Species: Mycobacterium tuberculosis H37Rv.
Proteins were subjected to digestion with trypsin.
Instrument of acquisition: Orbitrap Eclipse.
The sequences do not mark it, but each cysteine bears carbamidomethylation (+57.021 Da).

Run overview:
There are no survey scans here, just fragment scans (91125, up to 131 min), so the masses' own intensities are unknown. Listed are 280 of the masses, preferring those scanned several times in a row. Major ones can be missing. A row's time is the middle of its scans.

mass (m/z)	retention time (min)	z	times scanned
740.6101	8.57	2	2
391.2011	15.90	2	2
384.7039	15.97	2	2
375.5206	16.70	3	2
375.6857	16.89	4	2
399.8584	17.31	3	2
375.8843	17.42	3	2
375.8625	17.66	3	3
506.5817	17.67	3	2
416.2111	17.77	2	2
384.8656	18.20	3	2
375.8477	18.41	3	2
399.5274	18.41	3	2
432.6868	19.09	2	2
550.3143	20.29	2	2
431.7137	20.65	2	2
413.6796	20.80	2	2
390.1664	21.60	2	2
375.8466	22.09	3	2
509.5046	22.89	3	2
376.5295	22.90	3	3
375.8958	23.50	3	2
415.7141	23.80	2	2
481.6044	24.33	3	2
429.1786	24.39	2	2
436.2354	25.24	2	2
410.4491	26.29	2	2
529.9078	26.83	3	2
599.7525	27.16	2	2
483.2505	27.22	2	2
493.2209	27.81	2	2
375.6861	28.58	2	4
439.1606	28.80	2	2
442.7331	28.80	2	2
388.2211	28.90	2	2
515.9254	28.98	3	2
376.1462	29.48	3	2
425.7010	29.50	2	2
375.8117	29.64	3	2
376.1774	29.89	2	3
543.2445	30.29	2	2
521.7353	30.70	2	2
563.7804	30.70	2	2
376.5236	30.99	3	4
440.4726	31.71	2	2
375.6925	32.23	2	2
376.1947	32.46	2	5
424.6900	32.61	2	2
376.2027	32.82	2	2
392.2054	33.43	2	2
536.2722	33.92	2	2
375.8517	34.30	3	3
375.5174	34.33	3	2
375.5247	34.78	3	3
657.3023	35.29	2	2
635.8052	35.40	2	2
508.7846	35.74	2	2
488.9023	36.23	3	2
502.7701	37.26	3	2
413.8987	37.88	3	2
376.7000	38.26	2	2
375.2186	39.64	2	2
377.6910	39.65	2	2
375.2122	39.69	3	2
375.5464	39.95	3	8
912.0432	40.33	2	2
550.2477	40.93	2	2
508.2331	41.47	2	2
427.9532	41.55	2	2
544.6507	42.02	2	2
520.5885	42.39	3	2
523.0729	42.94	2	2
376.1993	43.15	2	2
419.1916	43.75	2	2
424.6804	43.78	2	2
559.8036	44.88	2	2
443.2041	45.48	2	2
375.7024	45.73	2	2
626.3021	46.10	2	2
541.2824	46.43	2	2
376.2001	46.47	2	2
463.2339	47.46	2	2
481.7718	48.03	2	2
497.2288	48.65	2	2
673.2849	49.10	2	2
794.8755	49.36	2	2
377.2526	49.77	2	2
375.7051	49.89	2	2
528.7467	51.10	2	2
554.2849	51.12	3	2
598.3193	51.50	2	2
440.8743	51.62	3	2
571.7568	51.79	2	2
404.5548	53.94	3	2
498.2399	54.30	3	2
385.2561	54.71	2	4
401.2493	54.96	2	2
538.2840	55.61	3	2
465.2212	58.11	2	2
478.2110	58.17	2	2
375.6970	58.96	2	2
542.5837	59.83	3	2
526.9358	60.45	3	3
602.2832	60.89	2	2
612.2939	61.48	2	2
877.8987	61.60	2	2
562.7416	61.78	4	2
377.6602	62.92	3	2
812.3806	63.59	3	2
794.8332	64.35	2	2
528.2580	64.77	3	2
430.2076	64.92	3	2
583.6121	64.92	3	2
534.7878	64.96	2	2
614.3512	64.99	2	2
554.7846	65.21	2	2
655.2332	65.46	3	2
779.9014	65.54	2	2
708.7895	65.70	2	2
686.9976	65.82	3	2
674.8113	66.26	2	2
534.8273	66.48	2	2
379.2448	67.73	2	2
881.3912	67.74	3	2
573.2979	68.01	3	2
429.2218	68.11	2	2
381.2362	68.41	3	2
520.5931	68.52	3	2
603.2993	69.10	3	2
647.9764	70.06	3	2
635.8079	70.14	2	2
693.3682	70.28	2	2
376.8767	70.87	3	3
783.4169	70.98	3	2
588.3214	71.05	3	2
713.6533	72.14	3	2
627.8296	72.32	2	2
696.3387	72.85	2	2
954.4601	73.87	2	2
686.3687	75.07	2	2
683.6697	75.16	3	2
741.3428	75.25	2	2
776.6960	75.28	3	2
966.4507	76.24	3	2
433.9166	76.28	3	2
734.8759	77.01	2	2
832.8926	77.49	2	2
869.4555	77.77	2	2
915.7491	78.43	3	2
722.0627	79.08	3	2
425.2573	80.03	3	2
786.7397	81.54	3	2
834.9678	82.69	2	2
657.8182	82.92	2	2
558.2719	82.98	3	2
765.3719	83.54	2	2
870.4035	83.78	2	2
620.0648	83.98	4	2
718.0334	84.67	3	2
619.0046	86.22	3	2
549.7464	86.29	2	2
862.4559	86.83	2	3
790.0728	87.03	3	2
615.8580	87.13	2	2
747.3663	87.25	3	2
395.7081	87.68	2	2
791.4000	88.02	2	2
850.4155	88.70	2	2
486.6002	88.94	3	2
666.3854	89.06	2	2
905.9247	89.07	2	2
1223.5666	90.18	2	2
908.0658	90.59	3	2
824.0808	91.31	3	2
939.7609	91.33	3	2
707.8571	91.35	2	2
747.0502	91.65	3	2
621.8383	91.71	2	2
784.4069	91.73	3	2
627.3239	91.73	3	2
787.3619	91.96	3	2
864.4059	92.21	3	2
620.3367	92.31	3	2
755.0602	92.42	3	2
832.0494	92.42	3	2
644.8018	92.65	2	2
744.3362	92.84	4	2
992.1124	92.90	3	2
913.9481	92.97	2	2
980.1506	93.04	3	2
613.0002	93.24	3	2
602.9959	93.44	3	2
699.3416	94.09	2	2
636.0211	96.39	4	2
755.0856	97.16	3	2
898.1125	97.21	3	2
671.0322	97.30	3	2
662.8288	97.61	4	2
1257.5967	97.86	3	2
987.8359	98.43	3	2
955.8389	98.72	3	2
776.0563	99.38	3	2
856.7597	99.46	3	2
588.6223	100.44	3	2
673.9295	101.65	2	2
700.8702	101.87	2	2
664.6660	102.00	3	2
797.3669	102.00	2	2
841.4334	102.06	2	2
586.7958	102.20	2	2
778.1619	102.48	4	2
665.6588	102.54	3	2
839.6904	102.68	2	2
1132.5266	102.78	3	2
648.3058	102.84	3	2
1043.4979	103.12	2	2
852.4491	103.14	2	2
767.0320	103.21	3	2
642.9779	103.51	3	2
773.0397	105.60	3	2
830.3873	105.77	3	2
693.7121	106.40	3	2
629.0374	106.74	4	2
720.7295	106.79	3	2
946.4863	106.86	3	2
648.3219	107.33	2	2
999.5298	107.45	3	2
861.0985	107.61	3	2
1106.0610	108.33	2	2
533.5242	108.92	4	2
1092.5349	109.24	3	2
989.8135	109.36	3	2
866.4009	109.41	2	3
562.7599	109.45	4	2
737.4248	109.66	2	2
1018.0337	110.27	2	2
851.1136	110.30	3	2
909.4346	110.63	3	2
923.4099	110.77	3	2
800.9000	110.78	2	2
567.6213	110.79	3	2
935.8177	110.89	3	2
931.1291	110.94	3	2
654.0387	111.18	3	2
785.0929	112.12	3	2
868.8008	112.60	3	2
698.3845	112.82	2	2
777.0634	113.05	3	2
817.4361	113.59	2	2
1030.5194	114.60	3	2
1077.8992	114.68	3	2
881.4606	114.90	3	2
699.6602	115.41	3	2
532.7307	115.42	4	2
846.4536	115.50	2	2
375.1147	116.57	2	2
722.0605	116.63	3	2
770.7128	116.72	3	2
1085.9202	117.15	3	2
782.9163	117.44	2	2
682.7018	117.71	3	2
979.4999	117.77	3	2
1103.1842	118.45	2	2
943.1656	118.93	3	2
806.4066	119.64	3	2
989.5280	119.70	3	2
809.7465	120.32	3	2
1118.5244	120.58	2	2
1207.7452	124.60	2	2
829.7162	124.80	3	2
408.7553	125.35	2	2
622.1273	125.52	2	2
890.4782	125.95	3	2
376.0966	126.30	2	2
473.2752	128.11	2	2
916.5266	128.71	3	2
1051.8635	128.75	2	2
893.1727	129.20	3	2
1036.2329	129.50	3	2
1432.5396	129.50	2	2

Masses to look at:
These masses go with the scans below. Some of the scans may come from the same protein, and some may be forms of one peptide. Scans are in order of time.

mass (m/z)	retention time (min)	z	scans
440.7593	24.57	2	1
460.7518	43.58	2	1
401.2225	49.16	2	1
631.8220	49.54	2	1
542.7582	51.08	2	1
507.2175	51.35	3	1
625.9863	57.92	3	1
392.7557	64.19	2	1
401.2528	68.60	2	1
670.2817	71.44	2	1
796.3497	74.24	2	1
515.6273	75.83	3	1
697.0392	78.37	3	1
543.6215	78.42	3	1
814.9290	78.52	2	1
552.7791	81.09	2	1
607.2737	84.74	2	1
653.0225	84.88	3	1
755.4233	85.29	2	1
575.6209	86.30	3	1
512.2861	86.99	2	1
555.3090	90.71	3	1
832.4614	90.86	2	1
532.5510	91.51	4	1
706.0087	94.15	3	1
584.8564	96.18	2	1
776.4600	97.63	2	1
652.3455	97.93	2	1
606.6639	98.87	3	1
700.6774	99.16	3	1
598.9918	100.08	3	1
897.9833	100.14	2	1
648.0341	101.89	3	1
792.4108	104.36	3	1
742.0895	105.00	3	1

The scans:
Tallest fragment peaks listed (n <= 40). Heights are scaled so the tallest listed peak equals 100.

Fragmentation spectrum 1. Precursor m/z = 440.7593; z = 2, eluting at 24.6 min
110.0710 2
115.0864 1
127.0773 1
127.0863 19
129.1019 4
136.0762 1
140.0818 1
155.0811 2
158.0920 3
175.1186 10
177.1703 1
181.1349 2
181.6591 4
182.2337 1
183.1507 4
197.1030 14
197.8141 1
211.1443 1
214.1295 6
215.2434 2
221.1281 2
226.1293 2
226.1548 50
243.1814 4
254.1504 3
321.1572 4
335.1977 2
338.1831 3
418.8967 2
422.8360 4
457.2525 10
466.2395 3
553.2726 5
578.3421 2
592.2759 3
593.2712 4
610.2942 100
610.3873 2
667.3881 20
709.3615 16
Peak labels: 175.1186 y1 +R, 457.2525 y5, 667.3881 y7 +PL, 214.1295 b2 +GR, 578.3421 b6, 158.0920 y1-NH3, 197.1030 b2-NH3
Best match: GRPLPGAGR
Estimated probability: 70%

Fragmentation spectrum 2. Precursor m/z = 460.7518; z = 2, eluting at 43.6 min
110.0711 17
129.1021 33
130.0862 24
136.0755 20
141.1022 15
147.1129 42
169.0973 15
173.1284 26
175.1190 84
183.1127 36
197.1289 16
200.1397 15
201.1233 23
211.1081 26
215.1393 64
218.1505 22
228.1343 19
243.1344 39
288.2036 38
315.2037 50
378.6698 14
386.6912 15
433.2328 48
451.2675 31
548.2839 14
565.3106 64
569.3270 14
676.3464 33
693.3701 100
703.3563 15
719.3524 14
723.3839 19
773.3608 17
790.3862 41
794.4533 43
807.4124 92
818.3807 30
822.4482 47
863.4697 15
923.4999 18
Peak labels: 175.1190 y1 +R, 288.2036 y2 +L, 451.2675 y3 +Y, 565.3106 y4 +N, 693.3701 y5 +Q, 807.4124 y6 +N, 228.1343 b2 +LN, 548.2839 y4-NH3, 676.3464 y5-NH3, 790.3862 y6-NH3, 211.1081 b2-NH3, 200.1397 a2, 136.0755 imm(Y)
Best match: LNQNYLR
Estimated probability: 99%

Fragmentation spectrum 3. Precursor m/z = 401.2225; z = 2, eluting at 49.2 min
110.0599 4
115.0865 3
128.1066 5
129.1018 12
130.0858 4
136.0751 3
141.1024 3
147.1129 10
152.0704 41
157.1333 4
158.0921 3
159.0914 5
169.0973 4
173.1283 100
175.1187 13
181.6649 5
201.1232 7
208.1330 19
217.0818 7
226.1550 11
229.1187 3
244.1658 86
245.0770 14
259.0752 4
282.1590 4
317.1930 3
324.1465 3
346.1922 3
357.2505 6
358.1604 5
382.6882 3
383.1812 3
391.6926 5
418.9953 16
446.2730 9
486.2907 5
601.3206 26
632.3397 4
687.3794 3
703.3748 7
Peak labels: 147.1129 y1 +K, 244.1658 y2 +P, 357.2505 y3 +L, 486.2907 y4 +E, 601.3206 y5 +D, 201.1232 b2 +SL, 129.1018 y1-H2O, 130.0858 y1-NH3, 226.1550 y2-H2O, 173.1283 a2, 217.0818 internal DE-CO, 229.1187 internal LD, 245.0770 internal DE, 358.1604 internal LDE
Best match: SLDELPK
Estimated probability: 99%

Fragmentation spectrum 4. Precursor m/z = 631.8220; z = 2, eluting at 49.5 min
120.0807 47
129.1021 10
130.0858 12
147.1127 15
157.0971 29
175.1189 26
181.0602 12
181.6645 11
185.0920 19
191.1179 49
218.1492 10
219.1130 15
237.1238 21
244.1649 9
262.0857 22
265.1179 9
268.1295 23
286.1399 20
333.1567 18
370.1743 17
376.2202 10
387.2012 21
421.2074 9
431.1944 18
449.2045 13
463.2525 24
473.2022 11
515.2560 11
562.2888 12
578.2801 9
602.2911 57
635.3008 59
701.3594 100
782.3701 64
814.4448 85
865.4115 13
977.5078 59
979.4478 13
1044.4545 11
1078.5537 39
Peak labels: 175.1189 y1 +R, 387.2012 y3 +PD, 515.2560 y4 +Q, 602.2911 y5 +S, 701.3594 y6 +V, 814.4448 y7 +I, 977.5078 y8 +Y, 1078.5537 y9 +T, 185.0920 b2 +SP, 286.1399 b3 +T, 449.2045 b4 +Y, 562.2888 b5 +I, 370.1743 y3-NH3, 268.1295 b3-H2O, 431.1944 b4-H2O, 157.0971 a2, 421.2074 a4, 237.1238 internal TY-CO, 265.1179 internal TY
Best match: SPTYIVSQPDR
Estimated probability: 99%
Probable co-eluting peptide: AFNM(ox)FGDSSAAK [z=2] - 147.1127 y1, 218.1492 y2, 219.1130 b2, 333.1567 b3, 376.2202 y4, 463.2525 y5, 578.2801 y6, 635.3008 y7, 782.3701 y8

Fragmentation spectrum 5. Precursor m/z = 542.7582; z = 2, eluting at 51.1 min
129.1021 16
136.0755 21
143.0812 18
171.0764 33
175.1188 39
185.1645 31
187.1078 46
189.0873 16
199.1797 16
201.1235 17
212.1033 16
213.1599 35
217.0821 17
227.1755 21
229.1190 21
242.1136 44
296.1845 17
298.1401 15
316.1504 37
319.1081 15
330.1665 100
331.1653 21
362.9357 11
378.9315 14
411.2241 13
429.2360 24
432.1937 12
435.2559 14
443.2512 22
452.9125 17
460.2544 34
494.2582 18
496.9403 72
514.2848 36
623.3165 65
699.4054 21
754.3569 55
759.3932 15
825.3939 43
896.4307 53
Peak labels: 175.1188 y1 +R, 460.2544 y4 +GID, 623.3165 y5 +Y, 754.3569 y6 +M, 825.3939 y7 +A, 896.4307 y8 +A, 189.0873 b2 +ST, 331.1653 b4 +AA, 171.0764 b2-H2O, 242.1136 b3-H2O, 136.0755 imm(Y)
Best match: STAAMYGIDR
Estimated probability: 99%

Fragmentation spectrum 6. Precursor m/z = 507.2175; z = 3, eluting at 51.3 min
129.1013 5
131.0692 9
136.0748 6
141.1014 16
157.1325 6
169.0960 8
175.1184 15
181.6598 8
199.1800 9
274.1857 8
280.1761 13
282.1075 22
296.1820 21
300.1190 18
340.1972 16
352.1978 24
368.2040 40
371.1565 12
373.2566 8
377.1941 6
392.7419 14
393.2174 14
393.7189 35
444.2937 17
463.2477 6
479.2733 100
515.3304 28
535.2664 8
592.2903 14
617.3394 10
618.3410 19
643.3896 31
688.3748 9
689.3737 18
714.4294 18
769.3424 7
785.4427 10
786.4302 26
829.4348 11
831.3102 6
Peak labels: 175.1184 y1 +R, 377.1941 y3 +MA, 535.2664 y5 +SA, 592.2903 y6 +G, 831.3102 b7, 136.0748 imm(Y)
Best match: WHDGDYGPGSAMAR
Estimated probability: 90%

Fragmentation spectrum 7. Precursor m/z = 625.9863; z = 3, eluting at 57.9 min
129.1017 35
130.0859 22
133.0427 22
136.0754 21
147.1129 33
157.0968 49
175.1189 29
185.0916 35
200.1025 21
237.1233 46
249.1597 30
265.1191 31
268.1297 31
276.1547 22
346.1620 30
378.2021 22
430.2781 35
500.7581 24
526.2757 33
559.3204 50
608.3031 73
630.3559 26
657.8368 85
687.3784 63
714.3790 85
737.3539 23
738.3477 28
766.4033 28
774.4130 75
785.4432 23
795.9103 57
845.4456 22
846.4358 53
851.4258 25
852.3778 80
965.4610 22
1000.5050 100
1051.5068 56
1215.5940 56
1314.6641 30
Against scan 4, this peptide measures about 613.31 Da heavier. Recurring here: scan 4's b2. Moved by the same mass: scan 4's y3 to 1000.5050 (y9 here), y5 to 1215.5940 (y11 here), y6 to 1314.6641 (y12 here).
Peak labels: 147.1129 y1 +K, 276.1547 y2 +E, 1000.5050 y9, 500.7581 y9^2, 1215.5940 y11 +SQ, 608.3031 y11^2, 1314.6641 y12 +V, 657.8368 y12^2, 714.3790 y13^2 +I, 795.9103 y14^2 +Y, 846.4358 y15^2 +T, 185.0916 b2 +SP, 129.1017 y1-H2O, 130.0859 y1-NH3, 268.1297 b3-H2O, 157.0968 a2, 237.1233 internal TY-CO, 265.1191 internal TY, 378.2021 internal TYI, 136.0754 imm(Y)
Best match: SPTYIVSQPDRDGIAEK
Estimated probability: 99%

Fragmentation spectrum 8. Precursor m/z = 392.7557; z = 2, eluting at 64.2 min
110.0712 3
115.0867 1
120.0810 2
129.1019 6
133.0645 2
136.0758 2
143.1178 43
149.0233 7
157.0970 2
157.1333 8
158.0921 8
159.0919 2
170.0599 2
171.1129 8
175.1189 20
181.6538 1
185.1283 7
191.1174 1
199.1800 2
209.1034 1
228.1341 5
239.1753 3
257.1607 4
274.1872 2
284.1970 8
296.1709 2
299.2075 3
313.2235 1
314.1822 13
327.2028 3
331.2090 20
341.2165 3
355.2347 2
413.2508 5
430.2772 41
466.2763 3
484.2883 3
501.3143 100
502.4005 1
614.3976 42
Peak labels: 175.1189 y1 +R, 274.1872 y2 +V, 331.2090 y3 +G, 430.2772 y4 +V, 501.3143 y5 +A, 614.3976 y6 +I, 171.1129 b2 +GL, 284.1970 b3 +I, 355.2347 b4 +A, 158.0921 y1-NH3, 257.1607 y2-NH3, 314.1822 y3-NH3, 413.2508 y4-NH3, 484.2883 y5-NH3, 143.1178 a2, 129.1019 internal VG-CO, 157.0970 internal VG, 157.1333 internal IA-CO, 185.1283 internal IA, 228.1341 internal AVG, 327.2028 internal AVGV, 341.2165 internal IAVG
Best match: GLIAVGVR
Estimated probability: 99%

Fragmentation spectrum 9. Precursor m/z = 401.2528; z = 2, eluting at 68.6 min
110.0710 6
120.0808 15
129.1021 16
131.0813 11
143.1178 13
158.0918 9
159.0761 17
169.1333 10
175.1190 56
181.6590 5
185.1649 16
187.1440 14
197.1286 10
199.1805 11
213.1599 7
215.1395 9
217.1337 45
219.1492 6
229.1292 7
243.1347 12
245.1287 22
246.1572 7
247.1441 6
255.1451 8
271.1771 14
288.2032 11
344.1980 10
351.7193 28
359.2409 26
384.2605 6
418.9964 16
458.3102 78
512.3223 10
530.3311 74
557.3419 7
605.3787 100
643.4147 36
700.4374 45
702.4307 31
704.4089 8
Peak labels: 175.1190 y1 +R, 246.1572 y2 +A, 359.2409 y3 +I, 458.3102 y4 +V, 605.3787 y5 +F, 702.4307 y6 +P, 351.7193 y6^2, 197.1286 b2 +VP, 344.1980 b3 +F, 158.0918 y1-NH3, 229.1292 y2-NH3, 169.1333 a2, 185.1649 internal VI-CO, 213.1599 internal VI, 217.1337 internal PF-CO, 219.1492 internal FV-CO, 245.1287 internal PF, 247.1441 internal FV, 120.0808 imm(F)
Best match: VPFVIAR
Estimated probability: 99%

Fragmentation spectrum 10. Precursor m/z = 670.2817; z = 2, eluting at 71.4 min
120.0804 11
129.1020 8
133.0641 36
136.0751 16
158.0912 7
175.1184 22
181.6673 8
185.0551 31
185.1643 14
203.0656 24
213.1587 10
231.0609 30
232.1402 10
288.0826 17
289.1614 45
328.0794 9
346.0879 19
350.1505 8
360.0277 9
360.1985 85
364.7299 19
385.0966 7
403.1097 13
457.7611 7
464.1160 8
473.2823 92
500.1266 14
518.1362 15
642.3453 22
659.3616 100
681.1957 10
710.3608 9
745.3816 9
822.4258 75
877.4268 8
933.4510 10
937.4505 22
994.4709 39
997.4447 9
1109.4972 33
Peak labels: 175.1184 y1 +R, 232.1402 y2 +G, 289.1614 y3 +G, 360.1985 y4 +A, 473.2823 y5 +L, 659.3616 y6 +W, 822.4258 y7 +Y, 937.4505 y8 +D, 994.4709 y9 +G, 1109.4972 y10 +D, 231.0609 b2 +DD, 346.0879 b3 +D, 403.1097 b4 +G, 518.1362 b5 +D, 681.1957 b6 +Y, 158.0912 y1-NH3, 328.0794 b3-H2O, 385.0966 b4-H2O, 500.1266 b5-H2O, 203.0656 a2, 288.0826 internal DDG, 350.1505 internal YW, 136.0751 imm(Y)
Best match: DDDGDYWLAGGR
Estimated probability: 99%

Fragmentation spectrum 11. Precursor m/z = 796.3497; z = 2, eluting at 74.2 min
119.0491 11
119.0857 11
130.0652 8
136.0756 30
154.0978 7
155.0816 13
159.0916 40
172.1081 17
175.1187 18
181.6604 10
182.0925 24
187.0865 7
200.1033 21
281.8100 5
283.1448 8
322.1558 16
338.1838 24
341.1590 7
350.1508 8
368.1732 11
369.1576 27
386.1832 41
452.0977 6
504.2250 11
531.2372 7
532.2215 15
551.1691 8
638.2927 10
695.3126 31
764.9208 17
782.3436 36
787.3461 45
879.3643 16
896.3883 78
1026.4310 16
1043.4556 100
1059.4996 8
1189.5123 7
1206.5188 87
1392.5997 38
Peak labels: 175.1187 y1 +R, 338.1838 y2 +Y, 638.2927 y5 +GNE, 695.3126 y6 +G, 782.3436 y7 +S, 896.3883 y8 +N, 1043.4556 y9 +F, 1206.5188 y10 +Y, 1392.5997 y11 +W, 200.1033 b2 +QA, 386.1832 b3 +W, 1026.4310 y9-NH3, 182.0925 b2-H2O, 368.1732 b3-H2O, 369.1576 b3-NH3, 531.2372 b4-H2O, 532.2215 b4-NH3, 172.1081 a2, 787.3461 p-H2O^2, 322.1558 internal WY-CO, 350.1508 internal WY, 136.0756 imm(Y), 159.0916 imm(W)
Best match: QAWYFNSGGNEYR
Estimated probability: 99%

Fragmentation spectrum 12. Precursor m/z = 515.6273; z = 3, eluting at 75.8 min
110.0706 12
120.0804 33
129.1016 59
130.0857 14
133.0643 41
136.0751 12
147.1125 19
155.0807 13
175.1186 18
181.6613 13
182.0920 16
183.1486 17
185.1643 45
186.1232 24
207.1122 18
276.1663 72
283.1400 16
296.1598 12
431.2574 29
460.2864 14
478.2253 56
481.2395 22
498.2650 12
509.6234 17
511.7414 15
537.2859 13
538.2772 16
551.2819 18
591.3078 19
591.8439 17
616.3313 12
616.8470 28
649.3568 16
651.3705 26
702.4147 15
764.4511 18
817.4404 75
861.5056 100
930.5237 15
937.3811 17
Peak labels: 147.1125 y1 +K, 651.3705 y5, 764.4511 y6 +I, 861.5056 y7 +P, 431.2574 y7^2, 616.8470 y11^2, 129.1016 y1-H2O, 130.0857 y1-NH3, 182.0920 b2-H2O, 296.1598 b3-NH3, 481.2395 b5-H2O, 509.6234 p-H2O^3, 616.3313 internal PILEY, 136.0751 imm(Y)
Best match: QAIADGKPILEYVK
Estimated probability: 90%
Probable co-eluting peptide: VLDELTLAR [z=2] - 175.1186 y1, 460.2864 y4, 702.4147 y6, 817.4404 y7, 930.5237 y8

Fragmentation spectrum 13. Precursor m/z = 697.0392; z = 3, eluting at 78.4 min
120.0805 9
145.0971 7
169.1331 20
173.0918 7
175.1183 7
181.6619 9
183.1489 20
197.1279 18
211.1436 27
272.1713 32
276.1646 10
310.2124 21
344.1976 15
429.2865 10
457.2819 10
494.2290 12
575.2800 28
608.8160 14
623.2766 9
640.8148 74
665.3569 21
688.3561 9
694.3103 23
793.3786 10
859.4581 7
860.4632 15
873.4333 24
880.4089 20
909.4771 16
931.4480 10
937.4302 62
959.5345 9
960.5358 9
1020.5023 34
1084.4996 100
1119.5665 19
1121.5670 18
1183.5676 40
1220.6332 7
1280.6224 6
Peak labels: 175.1183 y1 +R, 272.1713 y2 +P, 909.4771 b18^2, 120.0805 b2-NH3^2
Best match: VRPGDLSPGDLLAPAKDDPR
Estimated probability: 60%
Probable co-eluting peptide: LPVFGSVAEAM(ox)EK [z=2] - 211.1436 b2, 310.2124 b3, 457.2819 b4, 494.2290 y4, 694.3103 y6, 793.3786 y7, 880.4089 y8, 937.4302 y9, 1084.4996 y10, 1183.5676 y11, 1280.6224 y12

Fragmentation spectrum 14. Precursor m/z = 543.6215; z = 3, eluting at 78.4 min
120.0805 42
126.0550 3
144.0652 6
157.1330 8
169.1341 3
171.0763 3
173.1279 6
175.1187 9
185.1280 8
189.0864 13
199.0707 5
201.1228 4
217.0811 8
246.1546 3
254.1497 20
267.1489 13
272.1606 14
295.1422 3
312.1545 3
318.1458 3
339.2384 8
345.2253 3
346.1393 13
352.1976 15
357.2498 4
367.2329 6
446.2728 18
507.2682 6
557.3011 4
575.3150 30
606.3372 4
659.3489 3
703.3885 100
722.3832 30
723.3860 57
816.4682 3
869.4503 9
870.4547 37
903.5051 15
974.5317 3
Peak labels: 175.1187 y1 +R, 246.1546 y2 +A, 659.3489 y6, 201.1228 b2 +VT, 869.4503 b8, 312.1545 b3-H2O, 173.1279 a2
Best match: VTEILTDPTNLDAAR
Estimated probability: 90%
Probable co-eluting peptide: LASIPVGFAGR [z=2] - 185.1280 b2, 272.1606 b3, 507.2682 y5, 606.3372 y6, 703.3885 y7, 816.4682 y8, 903.5051 y9

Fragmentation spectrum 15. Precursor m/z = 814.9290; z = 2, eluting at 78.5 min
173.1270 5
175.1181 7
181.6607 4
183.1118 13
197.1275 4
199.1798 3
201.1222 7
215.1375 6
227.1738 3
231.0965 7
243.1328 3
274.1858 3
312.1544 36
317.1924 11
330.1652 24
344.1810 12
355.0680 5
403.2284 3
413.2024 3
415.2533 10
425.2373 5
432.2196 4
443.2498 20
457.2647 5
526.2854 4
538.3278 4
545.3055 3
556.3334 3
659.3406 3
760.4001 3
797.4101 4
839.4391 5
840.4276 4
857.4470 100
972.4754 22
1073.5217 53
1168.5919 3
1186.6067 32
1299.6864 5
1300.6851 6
Same neutral mass as scan 14, at another charge and at about the same time. Recurring here: that scan's b2, y1 and y6.
Peak labels: 175.1181 y1 +R, 317.1924 y3 +AA, 432.2196 y4 +D, 545.3055 y5 +L, 659.3406 y6 +N, 760.4001 y7 +T, 857.4470 y8 +P, 972.4754 y9 +D, 1073.5217 y10 +T, 1186.6067 y11 +L, 1299.6864 y12 +I, 201.1222 b2 +VT, 330.1652 b3 +E, 443.2498 b4 +I, 556.3334 b5 +L, 839.4391 y8-H2O, 840.4276 y8-NH3, 1168.5919 y11-H2O, 183.1118 b2-H2O, 312.1544 b3-H2O, 425.2373 b4-H2O, 538.3278 b5-H2O, 173.1270 a2, 415.2533 a4, 197.1275 internal LT-H2O, 199.1798 internal IL-CO, 215.1375 internal LT, 227.1738 internal IL, 231.0965 internal TE, 243.1328 internal EI, 344.1810 internal TEI, 457.2647 internal TEIL, 1300.6851 y12+i
Best match: VTEILTDPTNLDAAR
Estimated probability: 99%

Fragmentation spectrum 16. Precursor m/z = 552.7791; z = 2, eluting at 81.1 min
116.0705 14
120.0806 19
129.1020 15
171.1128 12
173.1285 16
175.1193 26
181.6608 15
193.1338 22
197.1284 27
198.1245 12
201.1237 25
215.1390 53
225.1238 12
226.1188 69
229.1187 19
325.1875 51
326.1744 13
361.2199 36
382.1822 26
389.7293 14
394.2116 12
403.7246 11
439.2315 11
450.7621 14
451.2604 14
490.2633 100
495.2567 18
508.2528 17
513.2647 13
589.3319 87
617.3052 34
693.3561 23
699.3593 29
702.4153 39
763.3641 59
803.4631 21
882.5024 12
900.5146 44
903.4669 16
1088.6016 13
Peak labels: 175.1193 y1 +R, 763.3641 y6, 382.1822 y6^2, 229.1187 b2 +LD, 699.3593 y6-CH4SO, 201.1237 a2
Best match: LDIPSWM(ox)AR
Estimated probability: 90%

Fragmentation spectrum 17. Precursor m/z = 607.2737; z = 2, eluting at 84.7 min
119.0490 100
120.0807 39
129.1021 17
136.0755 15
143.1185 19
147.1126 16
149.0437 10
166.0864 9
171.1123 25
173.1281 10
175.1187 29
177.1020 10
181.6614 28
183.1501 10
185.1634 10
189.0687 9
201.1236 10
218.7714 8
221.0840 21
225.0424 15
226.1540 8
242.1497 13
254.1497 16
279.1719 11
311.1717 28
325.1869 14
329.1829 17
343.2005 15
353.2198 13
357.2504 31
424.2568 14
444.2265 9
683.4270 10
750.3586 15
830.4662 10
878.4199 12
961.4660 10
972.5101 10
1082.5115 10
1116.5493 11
Peak labels: 147.1126 y1 +K, 357.2504 y3 +PL, 750.3586 y6 +MM(ox)D, 878.4199 y7 +Q, 1082.5115 y9 +GF, 189.0687 b2 +MG, 129.1021 y1-H2O, 120.0807 imm(F)
Best match: MGFQMM(ox)DPLK
Estimated probability: 50%
Next best: MGFQM(ox)MDPLK - 50%
The peaks do not settle the modification site.

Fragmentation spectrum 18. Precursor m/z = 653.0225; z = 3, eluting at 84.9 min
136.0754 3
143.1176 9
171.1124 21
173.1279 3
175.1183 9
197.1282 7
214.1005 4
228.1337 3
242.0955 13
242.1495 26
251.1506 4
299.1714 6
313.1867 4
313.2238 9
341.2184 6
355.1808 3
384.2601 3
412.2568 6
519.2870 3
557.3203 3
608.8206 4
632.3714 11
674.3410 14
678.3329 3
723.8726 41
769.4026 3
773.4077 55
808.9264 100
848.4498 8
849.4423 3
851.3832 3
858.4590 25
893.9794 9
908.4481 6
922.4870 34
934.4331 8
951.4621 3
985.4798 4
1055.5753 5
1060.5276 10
Peak labels: 175.1183 y1 +R, 519.2870 y5, 632.3714 y6 +L, 848.4498 y8 +TD, 1060.5276 y10 +PD, 608.8206 y11^2 +R, 674.3410 y12^2 +M, 723.8726 y13^2 +V, 773.4077 y14^2 +V, 808.9264 y15^2 +A, 858.4590 y16^2 +V, 893.9794 y17^2 +A, 922.4870 y18^2 +G, 171.1124 b2 +LG, 242.1495 b3 +A, 341.2184 b4 +V, 412.2568 b5 +A, 849.4423 y16-H2O^2, 143.1176 a2, 313.2238 a4, 384.2601 a5, 228.1337 internal GAV, 299.1714 internal GAVA
Best match: LGAVAVVMRPDTDLSASVR
Estimated probability: 99%

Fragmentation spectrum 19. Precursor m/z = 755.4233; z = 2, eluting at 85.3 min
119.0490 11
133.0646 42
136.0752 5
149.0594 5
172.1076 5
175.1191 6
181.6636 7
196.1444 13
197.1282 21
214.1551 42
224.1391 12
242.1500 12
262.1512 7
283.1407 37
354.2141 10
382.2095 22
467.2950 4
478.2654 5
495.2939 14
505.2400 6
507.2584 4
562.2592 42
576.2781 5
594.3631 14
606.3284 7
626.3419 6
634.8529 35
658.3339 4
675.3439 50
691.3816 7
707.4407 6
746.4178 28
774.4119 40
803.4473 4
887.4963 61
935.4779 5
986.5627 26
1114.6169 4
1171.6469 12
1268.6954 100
Peak labels: 175.1191 y1 +R, 262.1512 y2 +S, 505.2400 y5 +GGE, 562.2592 y6 +G, 675.3439 y7 +L, 774.4119 y8 +V, 887.4963 y9 +L, 986.5627 y10 +V, 1114.6169 y11 +Q, 1171.6469 y12 +G, 1268.6954 y13 +P, 634.8529 y13^2, 242.1500 b2 +QL, 626.3419 y13-NH3^2, 224.1391 b2-H2O, 507.2584 b5-NH3, 606.3284 b6-NH3, 214.1551 a2, 746.4178 p-H2O^2, 283.1407 internal PGQ, 382.2095 internal PGQV, 495.2939 internal PGQVL, 594.3631 internal PGQVLV
Best match: QLPGQVLVLGGGESR
Estimated probability: 99%

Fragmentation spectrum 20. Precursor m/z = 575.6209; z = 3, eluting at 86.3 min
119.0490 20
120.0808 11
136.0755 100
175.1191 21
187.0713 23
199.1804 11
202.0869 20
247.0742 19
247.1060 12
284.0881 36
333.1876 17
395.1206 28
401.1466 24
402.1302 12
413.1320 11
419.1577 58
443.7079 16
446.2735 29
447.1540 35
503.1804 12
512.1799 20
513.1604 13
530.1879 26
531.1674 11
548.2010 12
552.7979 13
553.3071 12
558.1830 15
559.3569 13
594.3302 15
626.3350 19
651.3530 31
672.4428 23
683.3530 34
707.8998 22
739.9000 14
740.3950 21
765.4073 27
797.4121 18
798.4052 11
Peak labels: 175.1191 y1 +R, 552.7979 y9^2, 626.3350 y10^2 +F, 683.3530 y11^2 +N, 739.9000 y12^2 +L, 797.4121 y13^2 +D, 247.0742 b2 +MD, 594.3302 y10-CH4SO^2, 651.3530 y11-CH4SO^2, 707.8998 y12-CH4SO^2, 765.4073 y13-CH4SO^2, 120.0808 imm(F), 740.3950 y12^2+i
Best match: MDLNFSM(ox)VTRPIER
Estimated probability: 90%

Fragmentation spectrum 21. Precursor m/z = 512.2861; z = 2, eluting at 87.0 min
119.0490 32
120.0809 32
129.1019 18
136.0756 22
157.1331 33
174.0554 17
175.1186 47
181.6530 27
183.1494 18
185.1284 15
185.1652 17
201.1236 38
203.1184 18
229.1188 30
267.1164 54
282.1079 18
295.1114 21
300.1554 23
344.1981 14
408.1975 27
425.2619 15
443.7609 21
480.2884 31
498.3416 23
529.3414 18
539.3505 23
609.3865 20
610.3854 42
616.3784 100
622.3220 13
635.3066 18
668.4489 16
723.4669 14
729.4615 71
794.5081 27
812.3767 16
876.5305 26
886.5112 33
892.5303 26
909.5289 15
Peak labels: 175.1186 y1 +R, 529.3414 y4 +LIQ, 616.3784 y5 +S, 729.4615 y6 +L, 876.5305 y7 +F, 295.1114 b2 +M(ox)F, 408.1975 b3 +L, 344.1981 b3-CH4SO, 267.1164 a2, 480.2884 p-CH4SO^2, 120.0809 imm(F)
Best match: M(ox)FLSLIQR
Estimated probability: 99%

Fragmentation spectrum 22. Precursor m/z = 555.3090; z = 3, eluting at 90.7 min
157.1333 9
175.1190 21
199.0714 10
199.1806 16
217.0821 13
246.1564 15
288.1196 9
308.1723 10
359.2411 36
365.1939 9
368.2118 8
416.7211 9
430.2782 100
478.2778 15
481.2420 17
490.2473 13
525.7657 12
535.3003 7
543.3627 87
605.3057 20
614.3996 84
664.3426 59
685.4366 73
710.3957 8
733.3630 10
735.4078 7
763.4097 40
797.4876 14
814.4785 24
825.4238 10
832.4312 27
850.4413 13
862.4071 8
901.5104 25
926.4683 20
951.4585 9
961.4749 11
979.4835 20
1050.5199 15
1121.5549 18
Peak labels: 175.1190 y1 +R, 246.1564 y2 +A, 359.2411 y3 +L, 430.2782 y4 +A, 543.3627 y5 +L, 614.3996 y6 +A, 685.4366 y7 +A, 814.4785 y8 +E, 901.5104 y9 +S, 308.1723 b3 +VAH, 365.1939 b4 +G, 478.2778 b5 +I, 535.3003 b6 +G, 664.3426 b7 +E, 763.4097 b8 +V, 850.4413 b9 +S, 979.4835 b10 +E, 490.2473 b10^2, 1050.5199 b11 +A, 525.7657 b11^2, 1121.5549 b12 +A, 832.4312 b9-H2O, 416.7211 b9-H2O^2, 961.4749 b10-H2O, 481.2420 b10-H2O^2, 199.0714 internal SE-H2O, 217.0821 internal SE, 288.1196 internal SEA
Best match: VAHGIGEVSEAALALAR
Estimated probability: 99%

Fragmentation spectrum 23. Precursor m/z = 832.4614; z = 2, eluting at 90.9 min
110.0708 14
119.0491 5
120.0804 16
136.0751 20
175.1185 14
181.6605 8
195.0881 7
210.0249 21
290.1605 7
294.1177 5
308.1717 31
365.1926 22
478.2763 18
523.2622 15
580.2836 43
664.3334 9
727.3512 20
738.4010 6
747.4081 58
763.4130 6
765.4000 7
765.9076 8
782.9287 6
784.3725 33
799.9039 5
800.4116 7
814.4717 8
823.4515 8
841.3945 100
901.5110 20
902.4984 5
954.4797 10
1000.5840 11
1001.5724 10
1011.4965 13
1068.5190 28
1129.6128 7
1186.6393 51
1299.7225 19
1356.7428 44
Same neutral mass as scan 22, in a different charge state and at about the same time. Shared peaks include scan 22's b3, b4, b5, b7, b8, y1, y8 and y9.
Peak labels: 175.1185 y1 +R, 814.4717 y8, 901.5110 y9 +S, 1000.5840 y10 +V, 1129.6128 y11 +E, 1186.6393 y12 +G, 1299.7225 y13 +I, 1356.7428 y14 +G, 747.4081 y15^2 +H, 782.9287 y16^2 +A, 308.1717 b3 +VAH, 365.1926 b4 +G, 478.2763 b5 +I, 664.3334 b7 +GE, 763.4130 b8 +V, 738.4010 y15-H2O^2, 290.1605 b3-H2O, 823.4515 p-H2O^2, 195.0881 internal HG, 110.0708 imm(H)
Best match: VAHGIGEVSEAALALAR
Estimated probability: 99%

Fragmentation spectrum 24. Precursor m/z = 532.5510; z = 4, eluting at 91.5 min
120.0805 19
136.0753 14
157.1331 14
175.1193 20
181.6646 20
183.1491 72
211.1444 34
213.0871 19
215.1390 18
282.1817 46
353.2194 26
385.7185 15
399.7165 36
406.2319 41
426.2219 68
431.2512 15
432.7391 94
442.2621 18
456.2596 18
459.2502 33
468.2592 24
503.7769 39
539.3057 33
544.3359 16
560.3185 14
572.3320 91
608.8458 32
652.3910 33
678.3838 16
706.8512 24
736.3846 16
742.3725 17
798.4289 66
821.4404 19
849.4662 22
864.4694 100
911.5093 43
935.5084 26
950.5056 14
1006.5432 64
Peak labels: 175.1193 y1 +R, 426.2219 y4 +GHG, 539.3057 y5 +L, 652.3910 y6 +L, 864.4694 y8 +PD, 432.7391 y8^2, 935.5084 y9 +A, 468.2592 y9^2, 1006.5432 y10 +A, 503.7769 y10^2, 560.3185 y11^2 +I, 608.8458 y12^2 +P, 406.2319 y12^3, 459.2502 b4, 572.3320 b5 +L, 798.4289 b7 +PE, 399.7165 b7^2, 911.5093 b8 +I, 456.2596 b8^2, 157.1331 a2, 431.2512 a4, 544.3359 a5, 183.1491 internal LP-CO, 211.1444 internal LP, 213.0871 internal PD, 282.1817 internal PIA, 353.2194 internal PIAA
Best match: LAHHLPEIPIAAPDLLGHGR
Estimated probability: 99%

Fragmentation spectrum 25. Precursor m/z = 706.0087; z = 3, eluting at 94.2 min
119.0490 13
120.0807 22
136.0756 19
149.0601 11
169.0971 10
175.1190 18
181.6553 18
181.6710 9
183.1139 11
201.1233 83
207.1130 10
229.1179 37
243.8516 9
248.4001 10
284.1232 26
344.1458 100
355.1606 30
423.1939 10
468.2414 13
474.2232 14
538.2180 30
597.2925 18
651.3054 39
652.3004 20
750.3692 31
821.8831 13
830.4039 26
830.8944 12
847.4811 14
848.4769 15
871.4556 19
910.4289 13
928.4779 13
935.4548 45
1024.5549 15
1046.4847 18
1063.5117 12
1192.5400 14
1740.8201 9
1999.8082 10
Peak labels: 423.1939 y3 +M(ox)EK, 538.2180 y4 +D, 651.3054 y5 +I, 750.3692 y6 +V, 935.4548 y8 +GQ, 1063.5117 y9 +Q, 1192.5400 y10 +E, 830.4039 y15^2, 229.1179 b2 +DL, 344.1458 b3 +D, 474.2232 y4-CH4SO, 871.4556 y8-CH4SO, 1046.4847 y9-NH3, 821.8831 y15-NH3^2, 201.1233 a2, 169.0971 internal PA, 284.1232 internal PAD, 355.1606 internal PADA, 597.2925 internal PADALE
Best match: DLDLPADALEQGQVIDM(ox)EK
Estimated probability: 99%

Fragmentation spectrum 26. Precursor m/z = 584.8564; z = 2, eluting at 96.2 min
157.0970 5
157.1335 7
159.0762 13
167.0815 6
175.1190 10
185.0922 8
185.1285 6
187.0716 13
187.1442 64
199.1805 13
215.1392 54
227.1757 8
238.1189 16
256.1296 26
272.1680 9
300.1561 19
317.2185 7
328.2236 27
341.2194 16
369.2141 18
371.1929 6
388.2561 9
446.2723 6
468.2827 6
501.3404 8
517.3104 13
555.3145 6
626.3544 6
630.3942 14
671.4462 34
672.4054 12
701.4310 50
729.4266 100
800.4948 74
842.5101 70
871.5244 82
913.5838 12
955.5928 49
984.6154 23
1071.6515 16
Peak labels: 175.1190 y1 +R, 446.2723 y4 +ALS, 517.3104 y5 +A, 630.3942 y6 +I, 701.4310 y7 +A, 800.4948 y8 +V, 913.5838 y9 +L, 984.6154 y10 +A, 1071.6515 y11 +S, 185.0922 b2 +PS, 256.1296 b3 +A, 369.2141 b4 +L, 468.2827 b5 +V, 167.0815 b2-H2O, 238.1189 b3-H2O, 157.0970 a2, 341.2194 a4
Best match: PSALVAIAALSR
Estimated probability: 99%

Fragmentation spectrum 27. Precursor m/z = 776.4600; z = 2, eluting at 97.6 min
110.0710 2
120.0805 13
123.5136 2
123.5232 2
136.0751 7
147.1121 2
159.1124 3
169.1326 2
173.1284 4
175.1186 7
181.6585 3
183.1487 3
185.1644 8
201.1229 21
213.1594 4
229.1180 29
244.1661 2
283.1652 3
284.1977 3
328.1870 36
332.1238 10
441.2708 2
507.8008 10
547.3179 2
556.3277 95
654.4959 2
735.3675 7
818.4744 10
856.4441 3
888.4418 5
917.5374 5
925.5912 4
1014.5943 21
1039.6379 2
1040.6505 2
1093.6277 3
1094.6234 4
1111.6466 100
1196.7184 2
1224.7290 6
Peak labels: 175.1186 y1 +R, 818.4744 y8, 917.5374 y9 +V, 1014.5943 y10 +P, 507.8008 y10^2, 1111.6466 y11 +P, 556.3277 y11^2, 1224.7290 y12 +L, 229.1180 b2 +DI, 328.1870 b3 +V, 441.2708 b4 +L, 1093.6277 y11-H2O, 1094.6234 y11-NH3, 547.3179 y11-H2O^2, 201.1229 a2, 185.1644 internal IV-CO, 213.1594 internal IV
Best match: DIVLPPVGTATTLVR
Estimated probability: 99%

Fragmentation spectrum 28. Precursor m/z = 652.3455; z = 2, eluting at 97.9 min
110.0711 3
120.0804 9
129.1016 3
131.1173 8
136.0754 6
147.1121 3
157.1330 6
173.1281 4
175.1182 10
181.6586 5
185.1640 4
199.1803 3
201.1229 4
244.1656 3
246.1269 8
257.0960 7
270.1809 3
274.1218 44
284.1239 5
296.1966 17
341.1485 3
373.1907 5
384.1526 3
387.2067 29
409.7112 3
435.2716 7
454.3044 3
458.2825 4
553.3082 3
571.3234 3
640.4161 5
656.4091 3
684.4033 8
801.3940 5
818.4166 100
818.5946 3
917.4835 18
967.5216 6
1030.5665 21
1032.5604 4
Peak labels: 175.1182 y1 +R, 435.2716 y3 +LF, 818.4166 y7, 409.7112 y7^2, 917.4835 y8 +V, 1030.5665 y9 +L, 274.1218 b2 +LC, 387.2067 b3 +L, 801.3940 y7-NH3, 246.1269 a2, 373.1907 internal CLV, 384.1526 internal PNGD, 120.0804 imm(F)
Best match: LCLVPNGDLFR
Estimated probability: 99%

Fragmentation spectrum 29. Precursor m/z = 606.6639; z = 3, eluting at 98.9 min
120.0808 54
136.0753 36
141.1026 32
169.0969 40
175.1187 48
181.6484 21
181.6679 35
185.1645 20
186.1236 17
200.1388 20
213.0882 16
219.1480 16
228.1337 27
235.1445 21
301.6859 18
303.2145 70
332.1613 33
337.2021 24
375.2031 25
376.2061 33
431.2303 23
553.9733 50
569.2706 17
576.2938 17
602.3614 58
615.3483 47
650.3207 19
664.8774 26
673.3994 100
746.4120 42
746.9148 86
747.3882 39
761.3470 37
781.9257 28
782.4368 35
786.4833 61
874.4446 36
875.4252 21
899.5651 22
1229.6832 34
Peak labels: 175.1187 y1 +R, 303.2145 y2 +K, 602.3614 y5 +ALD, 301.6859 y5^2, 673.3994 y6 +A, 337.2021 y6^2, 786.4833 y7 +L, 899.5651 y8 +L, 1229.6832 y11 +SDQ, 615.3483 y11^2, 664.8774 y12^2 +V, 746.4120 y13^2 +Y, 781.9257 y14^2 +A, 553.9733 y15^3 +P, 228.1337 a3, 141.1026 internal PA-CO, 169.0969 internal PA, 332.1613 internal PAY, 431.2303 internal PAYV, 136.0753 imm(Y)
Best match: ASPAYVSDQLLAALDKR
Estimated probability: 99%

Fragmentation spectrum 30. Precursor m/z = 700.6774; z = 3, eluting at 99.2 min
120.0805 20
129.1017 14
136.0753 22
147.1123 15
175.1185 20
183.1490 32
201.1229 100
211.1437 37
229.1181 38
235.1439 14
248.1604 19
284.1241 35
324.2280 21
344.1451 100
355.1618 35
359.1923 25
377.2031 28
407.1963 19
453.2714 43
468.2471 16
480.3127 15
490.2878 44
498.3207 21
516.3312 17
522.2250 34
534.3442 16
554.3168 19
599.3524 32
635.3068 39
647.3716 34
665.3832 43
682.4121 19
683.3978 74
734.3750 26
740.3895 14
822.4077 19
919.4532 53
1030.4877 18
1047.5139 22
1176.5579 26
Relative to scan 25, this peptide measures about 15.99 Da lighter. Recurring here: that scan's b2 and b3. Shifted by that mass: that scan's y3 to 407.1963, y4 to 522.2250, y5 to 635.3068, y6 to 734.3750, y8 to 919.4532.
Peak labels: 147.1123 y1 +K, 407.1963 y3 +ME, 522.2250 y4 +D, 635.3068 y5 +I, 734.3750 y6 +V, 919.4532 y8 +GQ, 1047.5139 y9 +Q, 1176.5579 y10 +E, 822.4077 y15^2, 229.1181 b2 +DL, 344.1451 b3 +D, 129.1017 y1-H2O, 1030.4877 y9-NH3, 201.1229 a2, 183.1490 internal LP-CO, 211.1437 internal LP, 284.1241 internal PAD, 355.1618 internal PADA, 468.2471 internal PADAL
Best match: DLDLPADALEQGQVIDMEK
Estimated probability: 99%

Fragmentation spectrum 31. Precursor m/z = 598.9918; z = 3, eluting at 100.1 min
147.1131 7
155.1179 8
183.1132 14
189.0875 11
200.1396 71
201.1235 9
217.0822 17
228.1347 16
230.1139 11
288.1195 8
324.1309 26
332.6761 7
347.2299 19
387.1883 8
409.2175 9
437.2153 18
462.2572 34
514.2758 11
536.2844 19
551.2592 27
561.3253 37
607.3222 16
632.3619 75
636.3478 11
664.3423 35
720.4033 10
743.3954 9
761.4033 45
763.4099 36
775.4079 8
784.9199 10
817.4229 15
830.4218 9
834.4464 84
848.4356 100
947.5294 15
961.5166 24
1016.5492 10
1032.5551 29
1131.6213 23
Peak labels: 147.1131 y1 +K, 347.2299 y3 +TV, 462.2572 y4 +D, 561.3253 y5 +V, 632.3619 y6 +A, 761.4033 y7 +E, 848.4356 y8 +S, 961.5166 y9 +L, 1032.5551 y10 +A, 1131.6213 y11 +V, 228.1347 b2 +NL, 551.2592 b5 +ADH, 664.3423 b6 +I, 332.6761 b6^2, 763.4099 b7 +V, 834.4464 b8 +A, 947.5294 b9 +L, 743.3954 y7-H2O, 830.4218 y8-H2O, 817.4229 b8-NH3, 409.2175 b8-NH3^2, 1016.5492 b10-H2O, 200.1396 a2, 636.3478 a6, 183.1132 internal LS-H2O, 189.0875 internal SE-CO, 201.1235 internal LS, 217.0822 internal SE, 288.1195 internal SEA, 324.1309 internal ADH, 387.1883 internal SEAV, 437.2153 internal LADH
Best match: NLADHIVALSEAVDTVK
Estimated probability: 99%

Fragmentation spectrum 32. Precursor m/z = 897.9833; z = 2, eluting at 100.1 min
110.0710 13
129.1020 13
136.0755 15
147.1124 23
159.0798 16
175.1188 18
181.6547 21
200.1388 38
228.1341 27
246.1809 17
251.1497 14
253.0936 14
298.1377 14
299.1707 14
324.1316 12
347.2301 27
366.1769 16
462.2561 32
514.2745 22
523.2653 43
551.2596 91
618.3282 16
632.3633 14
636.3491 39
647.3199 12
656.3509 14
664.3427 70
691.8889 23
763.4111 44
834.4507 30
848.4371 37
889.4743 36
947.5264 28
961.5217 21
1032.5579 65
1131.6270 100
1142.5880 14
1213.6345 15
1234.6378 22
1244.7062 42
Same neutral mass as scan 31, at another charge and at about the same time. Recurring here: scan 31's y1, y3, y4, y6, y8, y9, y10 and y11.
Peak labels: 147.1124 y1 +K, 246.1809 y2 +V, 347.2301 y3 +T, 462.2561 y4 +D, 632.3633 y6 +AV, 848.4371 y8 +SE, 961.5217 y9 +L, 1032.5579 y10 +A, 1131.6270 y11 +V, 1244.7062 y12 +I, 228.1341 b2 +NL, 299.1707 b3 +A, 551.2596 b5 +DH, 664.3427 b6 +I, 763.4111 b7 +V, 834.4507 b8 +A, 947.5264 b9 +L, 1234.6378 b12 +SEA, 129.1020 y1-H2O, 647.3199 b6-NH3, 200.1388 a2, 523.2653 a5, 636.3491 a6, 889.4743 p-NH3^2, 251.1497 internal HI, 253.0936 internal DH, 324.1316 internal ADH, 366.1769 internal DHI, 110.0710 imm(H)
Best match: NLADHIVALSEAVDTVK
Estimated probability: 99%

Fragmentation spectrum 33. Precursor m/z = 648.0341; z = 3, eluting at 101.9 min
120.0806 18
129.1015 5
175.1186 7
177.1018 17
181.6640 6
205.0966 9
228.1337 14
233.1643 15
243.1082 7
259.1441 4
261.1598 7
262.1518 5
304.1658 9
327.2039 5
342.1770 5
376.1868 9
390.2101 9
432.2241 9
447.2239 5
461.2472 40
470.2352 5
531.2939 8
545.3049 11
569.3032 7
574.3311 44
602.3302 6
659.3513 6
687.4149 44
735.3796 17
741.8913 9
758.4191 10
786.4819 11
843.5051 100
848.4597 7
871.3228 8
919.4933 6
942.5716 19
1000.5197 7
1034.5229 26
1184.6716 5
Peak labels: 175.1186 y1 +R, 262.1518 y2 +S, 390.2101 y3 +Q, 461.2472 y4 +A, 574.3311 y5 +L, 687.4149 y6 +L, 786.4819 y7 +V, 843.5051 y8 +G, 942.5716 y9 +V, 1184.6716 y11 +NQ, 205.0966 b2 +GF, 304.1658 b3 +V, 432.2241 b4 +Q, 531.2939 b5 +V, 602.3302 b6 +A, 659.3513 b7 +G, 758.4191 b8 +V, 1000.5197 b10 +NQ, 177.1018 a2, 228.1337 internal VQ, 243.1082 internal NQ, 327.2039 internal VQV, 342.1770 internal VNQ, 120.0806 imm(F)
Best match: GFVQVAGVNQVGVLLAQSR
Estimated probability: 99%

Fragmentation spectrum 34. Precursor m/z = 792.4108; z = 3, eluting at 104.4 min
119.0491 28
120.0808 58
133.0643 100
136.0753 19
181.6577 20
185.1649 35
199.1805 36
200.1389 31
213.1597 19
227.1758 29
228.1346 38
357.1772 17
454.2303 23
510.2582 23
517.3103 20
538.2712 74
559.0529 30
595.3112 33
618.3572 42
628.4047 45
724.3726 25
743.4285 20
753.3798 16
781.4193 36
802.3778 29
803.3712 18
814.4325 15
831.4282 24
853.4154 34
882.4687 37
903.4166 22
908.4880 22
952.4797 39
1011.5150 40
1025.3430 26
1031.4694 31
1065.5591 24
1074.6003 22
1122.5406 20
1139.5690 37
Peak labels: 538.2712 y4, 724.3726 y6 +SV, 853.4154 y7 +E, 952.4797 y8 +V, 1065.5591 y9 +I, 228.1346 b3 +LGG, 814.4325 b9, 200.1389 a3, 357.1772 internal GGLE, 136.0753 imm(Y)
Best match: LGGLETGSVPSPSQIVESVPMYK
Estimated probability: 90%

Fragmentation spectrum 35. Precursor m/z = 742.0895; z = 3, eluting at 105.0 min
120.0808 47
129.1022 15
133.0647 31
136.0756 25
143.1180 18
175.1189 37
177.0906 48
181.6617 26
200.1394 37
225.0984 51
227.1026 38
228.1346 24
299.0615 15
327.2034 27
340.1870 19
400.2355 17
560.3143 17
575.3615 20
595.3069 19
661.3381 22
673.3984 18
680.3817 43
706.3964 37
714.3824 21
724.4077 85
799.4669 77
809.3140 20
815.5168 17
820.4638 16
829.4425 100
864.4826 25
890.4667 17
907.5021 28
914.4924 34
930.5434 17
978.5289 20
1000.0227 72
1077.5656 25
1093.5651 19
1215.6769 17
Peak labels: 829.4425 y9, 228.1346 b2 +NI, 327.2034 b3 +V, 129.1022 y1-H2O, 714.3824 y8-H2O, 200.1394 a2
Best match: NIVVIGSGATAVTLVPALADSGAK
Estimated probability: 60%

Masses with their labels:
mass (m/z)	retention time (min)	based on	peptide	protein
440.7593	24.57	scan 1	GRPLPGAGR (uncertain)	Acyl-CoA synthetase (A0A0E8WRY8), if the peptide is right
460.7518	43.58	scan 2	LNQNYLR	ethA
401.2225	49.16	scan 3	SLDELPK	ethA
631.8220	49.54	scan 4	SPTYIVSQPDR	ethA
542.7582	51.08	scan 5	STAAMYGIDR	ethA
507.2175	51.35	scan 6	WHDGDYGPGSAMAR	Rv0877
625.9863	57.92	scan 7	SPTYIVSQPDRDGIAEK	ethA
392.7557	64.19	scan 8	GLIAVGVR	Acyl-CoA synthetase (A0A0E8WRY8)
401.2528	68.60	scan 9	VPFVIAR	atsF
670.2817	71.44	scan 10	DDDGDYWLAGGR	Acyl-CoA synthetase (A0A0E8WRY8)
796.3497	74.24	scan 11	QAWYFNSGGNEYR	Acyl-CoA synthetase (A0A0E8WRY8)
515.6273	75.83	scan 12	QAIADGKPILEYVK	ethA
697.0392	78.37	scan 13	VRPGDLSPGDLLAPAKDDPR (uncertain)	Rv0877, if the peptide is right
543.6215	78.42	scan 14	VTEILTDPTNLDAAR	Acyl-CoA synthetase (A0A0E8WRY8)
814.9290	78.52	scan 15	VTEILTDPTNLDAAR	Acyl-CoA synthetase (A0A0E8WRY8)
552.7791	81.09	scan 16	LDIPSWM(ox)AR	Acyl-CoA synthetase (A0A0E8WRY8)
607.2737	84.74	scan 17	MGFQMM(ox)DPLK (site uncertain)	Acyl-CoA synthetase (A0A0E8WRY8)
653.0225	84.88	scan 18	LGAVAVVMRPDTDLSASVR	Acyl-CoA synthetase (A0A0E8WRY8)
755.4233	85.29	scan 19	QLPGQVLVLGGGESR	Acyl-CoA synthetase (A0A0E8WRY8)
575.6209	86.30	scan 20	MDLNFSM(ox)VTRPIER	Acyl-CoA synthetase (A0A0E8WRY8)
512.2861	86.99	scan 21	M(ox)FLSLIQR	ethA
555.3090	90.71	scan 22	VAHGIGEVSEAALALAR	Acyl-CoA synthetase (A0A0E8WRY8)
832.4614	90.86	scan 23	VAHGIGEVSEAALALAR	Acyl-CoA synthetase (A0A0E8WRY8)
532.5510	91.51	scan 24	LAHHLPEIPIAAPDLLGHGR	lipV
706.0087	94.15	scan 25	DLDLPADALEQGQVIDM(ox)EK	Acyl-CoA synthetase (A0A0E8WRY8)
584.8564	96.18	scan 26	PSALVAIAALSR	Acyl-CoA synthetase (A0A0E8WRY8)
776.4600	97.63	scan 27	DIVLPPVGTATTLVR	lipV
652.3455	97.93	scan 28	LCLVPNGDLFR	ethA
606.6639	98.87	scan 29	ASPAYVSDQLLAALDKR	lipV
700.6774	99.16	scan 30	DLDLPADALEQGQVIDMEK	Acyl-CoA synthetase (A0A0E8WRY8)
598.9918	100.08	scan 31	NLADHIVALSEAVDTVK	Acyl-CoA synthetase (A0A0E8WRY8)
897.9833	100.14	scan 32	NLADHIVALSEAVDTVK	Acyl-CoA synthetase (A0A0E8WRY8)
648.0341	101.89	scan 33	GFVQVAGVNQVGVLLAQSR	Acyl-CoA synthetase (A0A0E8WRY8)
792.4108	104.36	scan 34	LGGLETGSVPSPSQIVESVPMYK	Acyl-CoA synthetase (A0A0E8WRY8)
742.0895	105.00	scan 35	NIVVIGSGATAVTLVPALADSGAK (uncertain)	ethA, if the peptide is right

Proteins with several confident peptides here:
- Scans 2, 3, 4, 5, 7, 12, 21 and 28: 8 peptides of FAD-containing monooxygenase EthA (ethA, P9WNF9). These scans cover residues 73-96, 208-224, 263-270, 293-303, 442-448 and 457-463 of its 489 residues. Scan 35 may belong here too.
- Scans 8, 10, 11, 14, 15, 16, 17, 18, 19, 20, 22, 23, 25, 26, 30, 31, 32, 33 and 34: 15 peptides of Acyl-CoA synthetase (A4S10_01764, A0A0E8WRY8). These scans cover residues 1-14, 28-50, 120-136, 207-225, 392-408, 488-495, 508-538, 542-590, 803-821, 851-862 and 967-979 of its 998 residues. Scan 1 may belong here too.
- Scans 24, 27 and 29: 3 peptides of Lipase LipV (lipV, L0TC47). These scans cover residues 34-53, 192-206 and 210-226 of its 261 residues.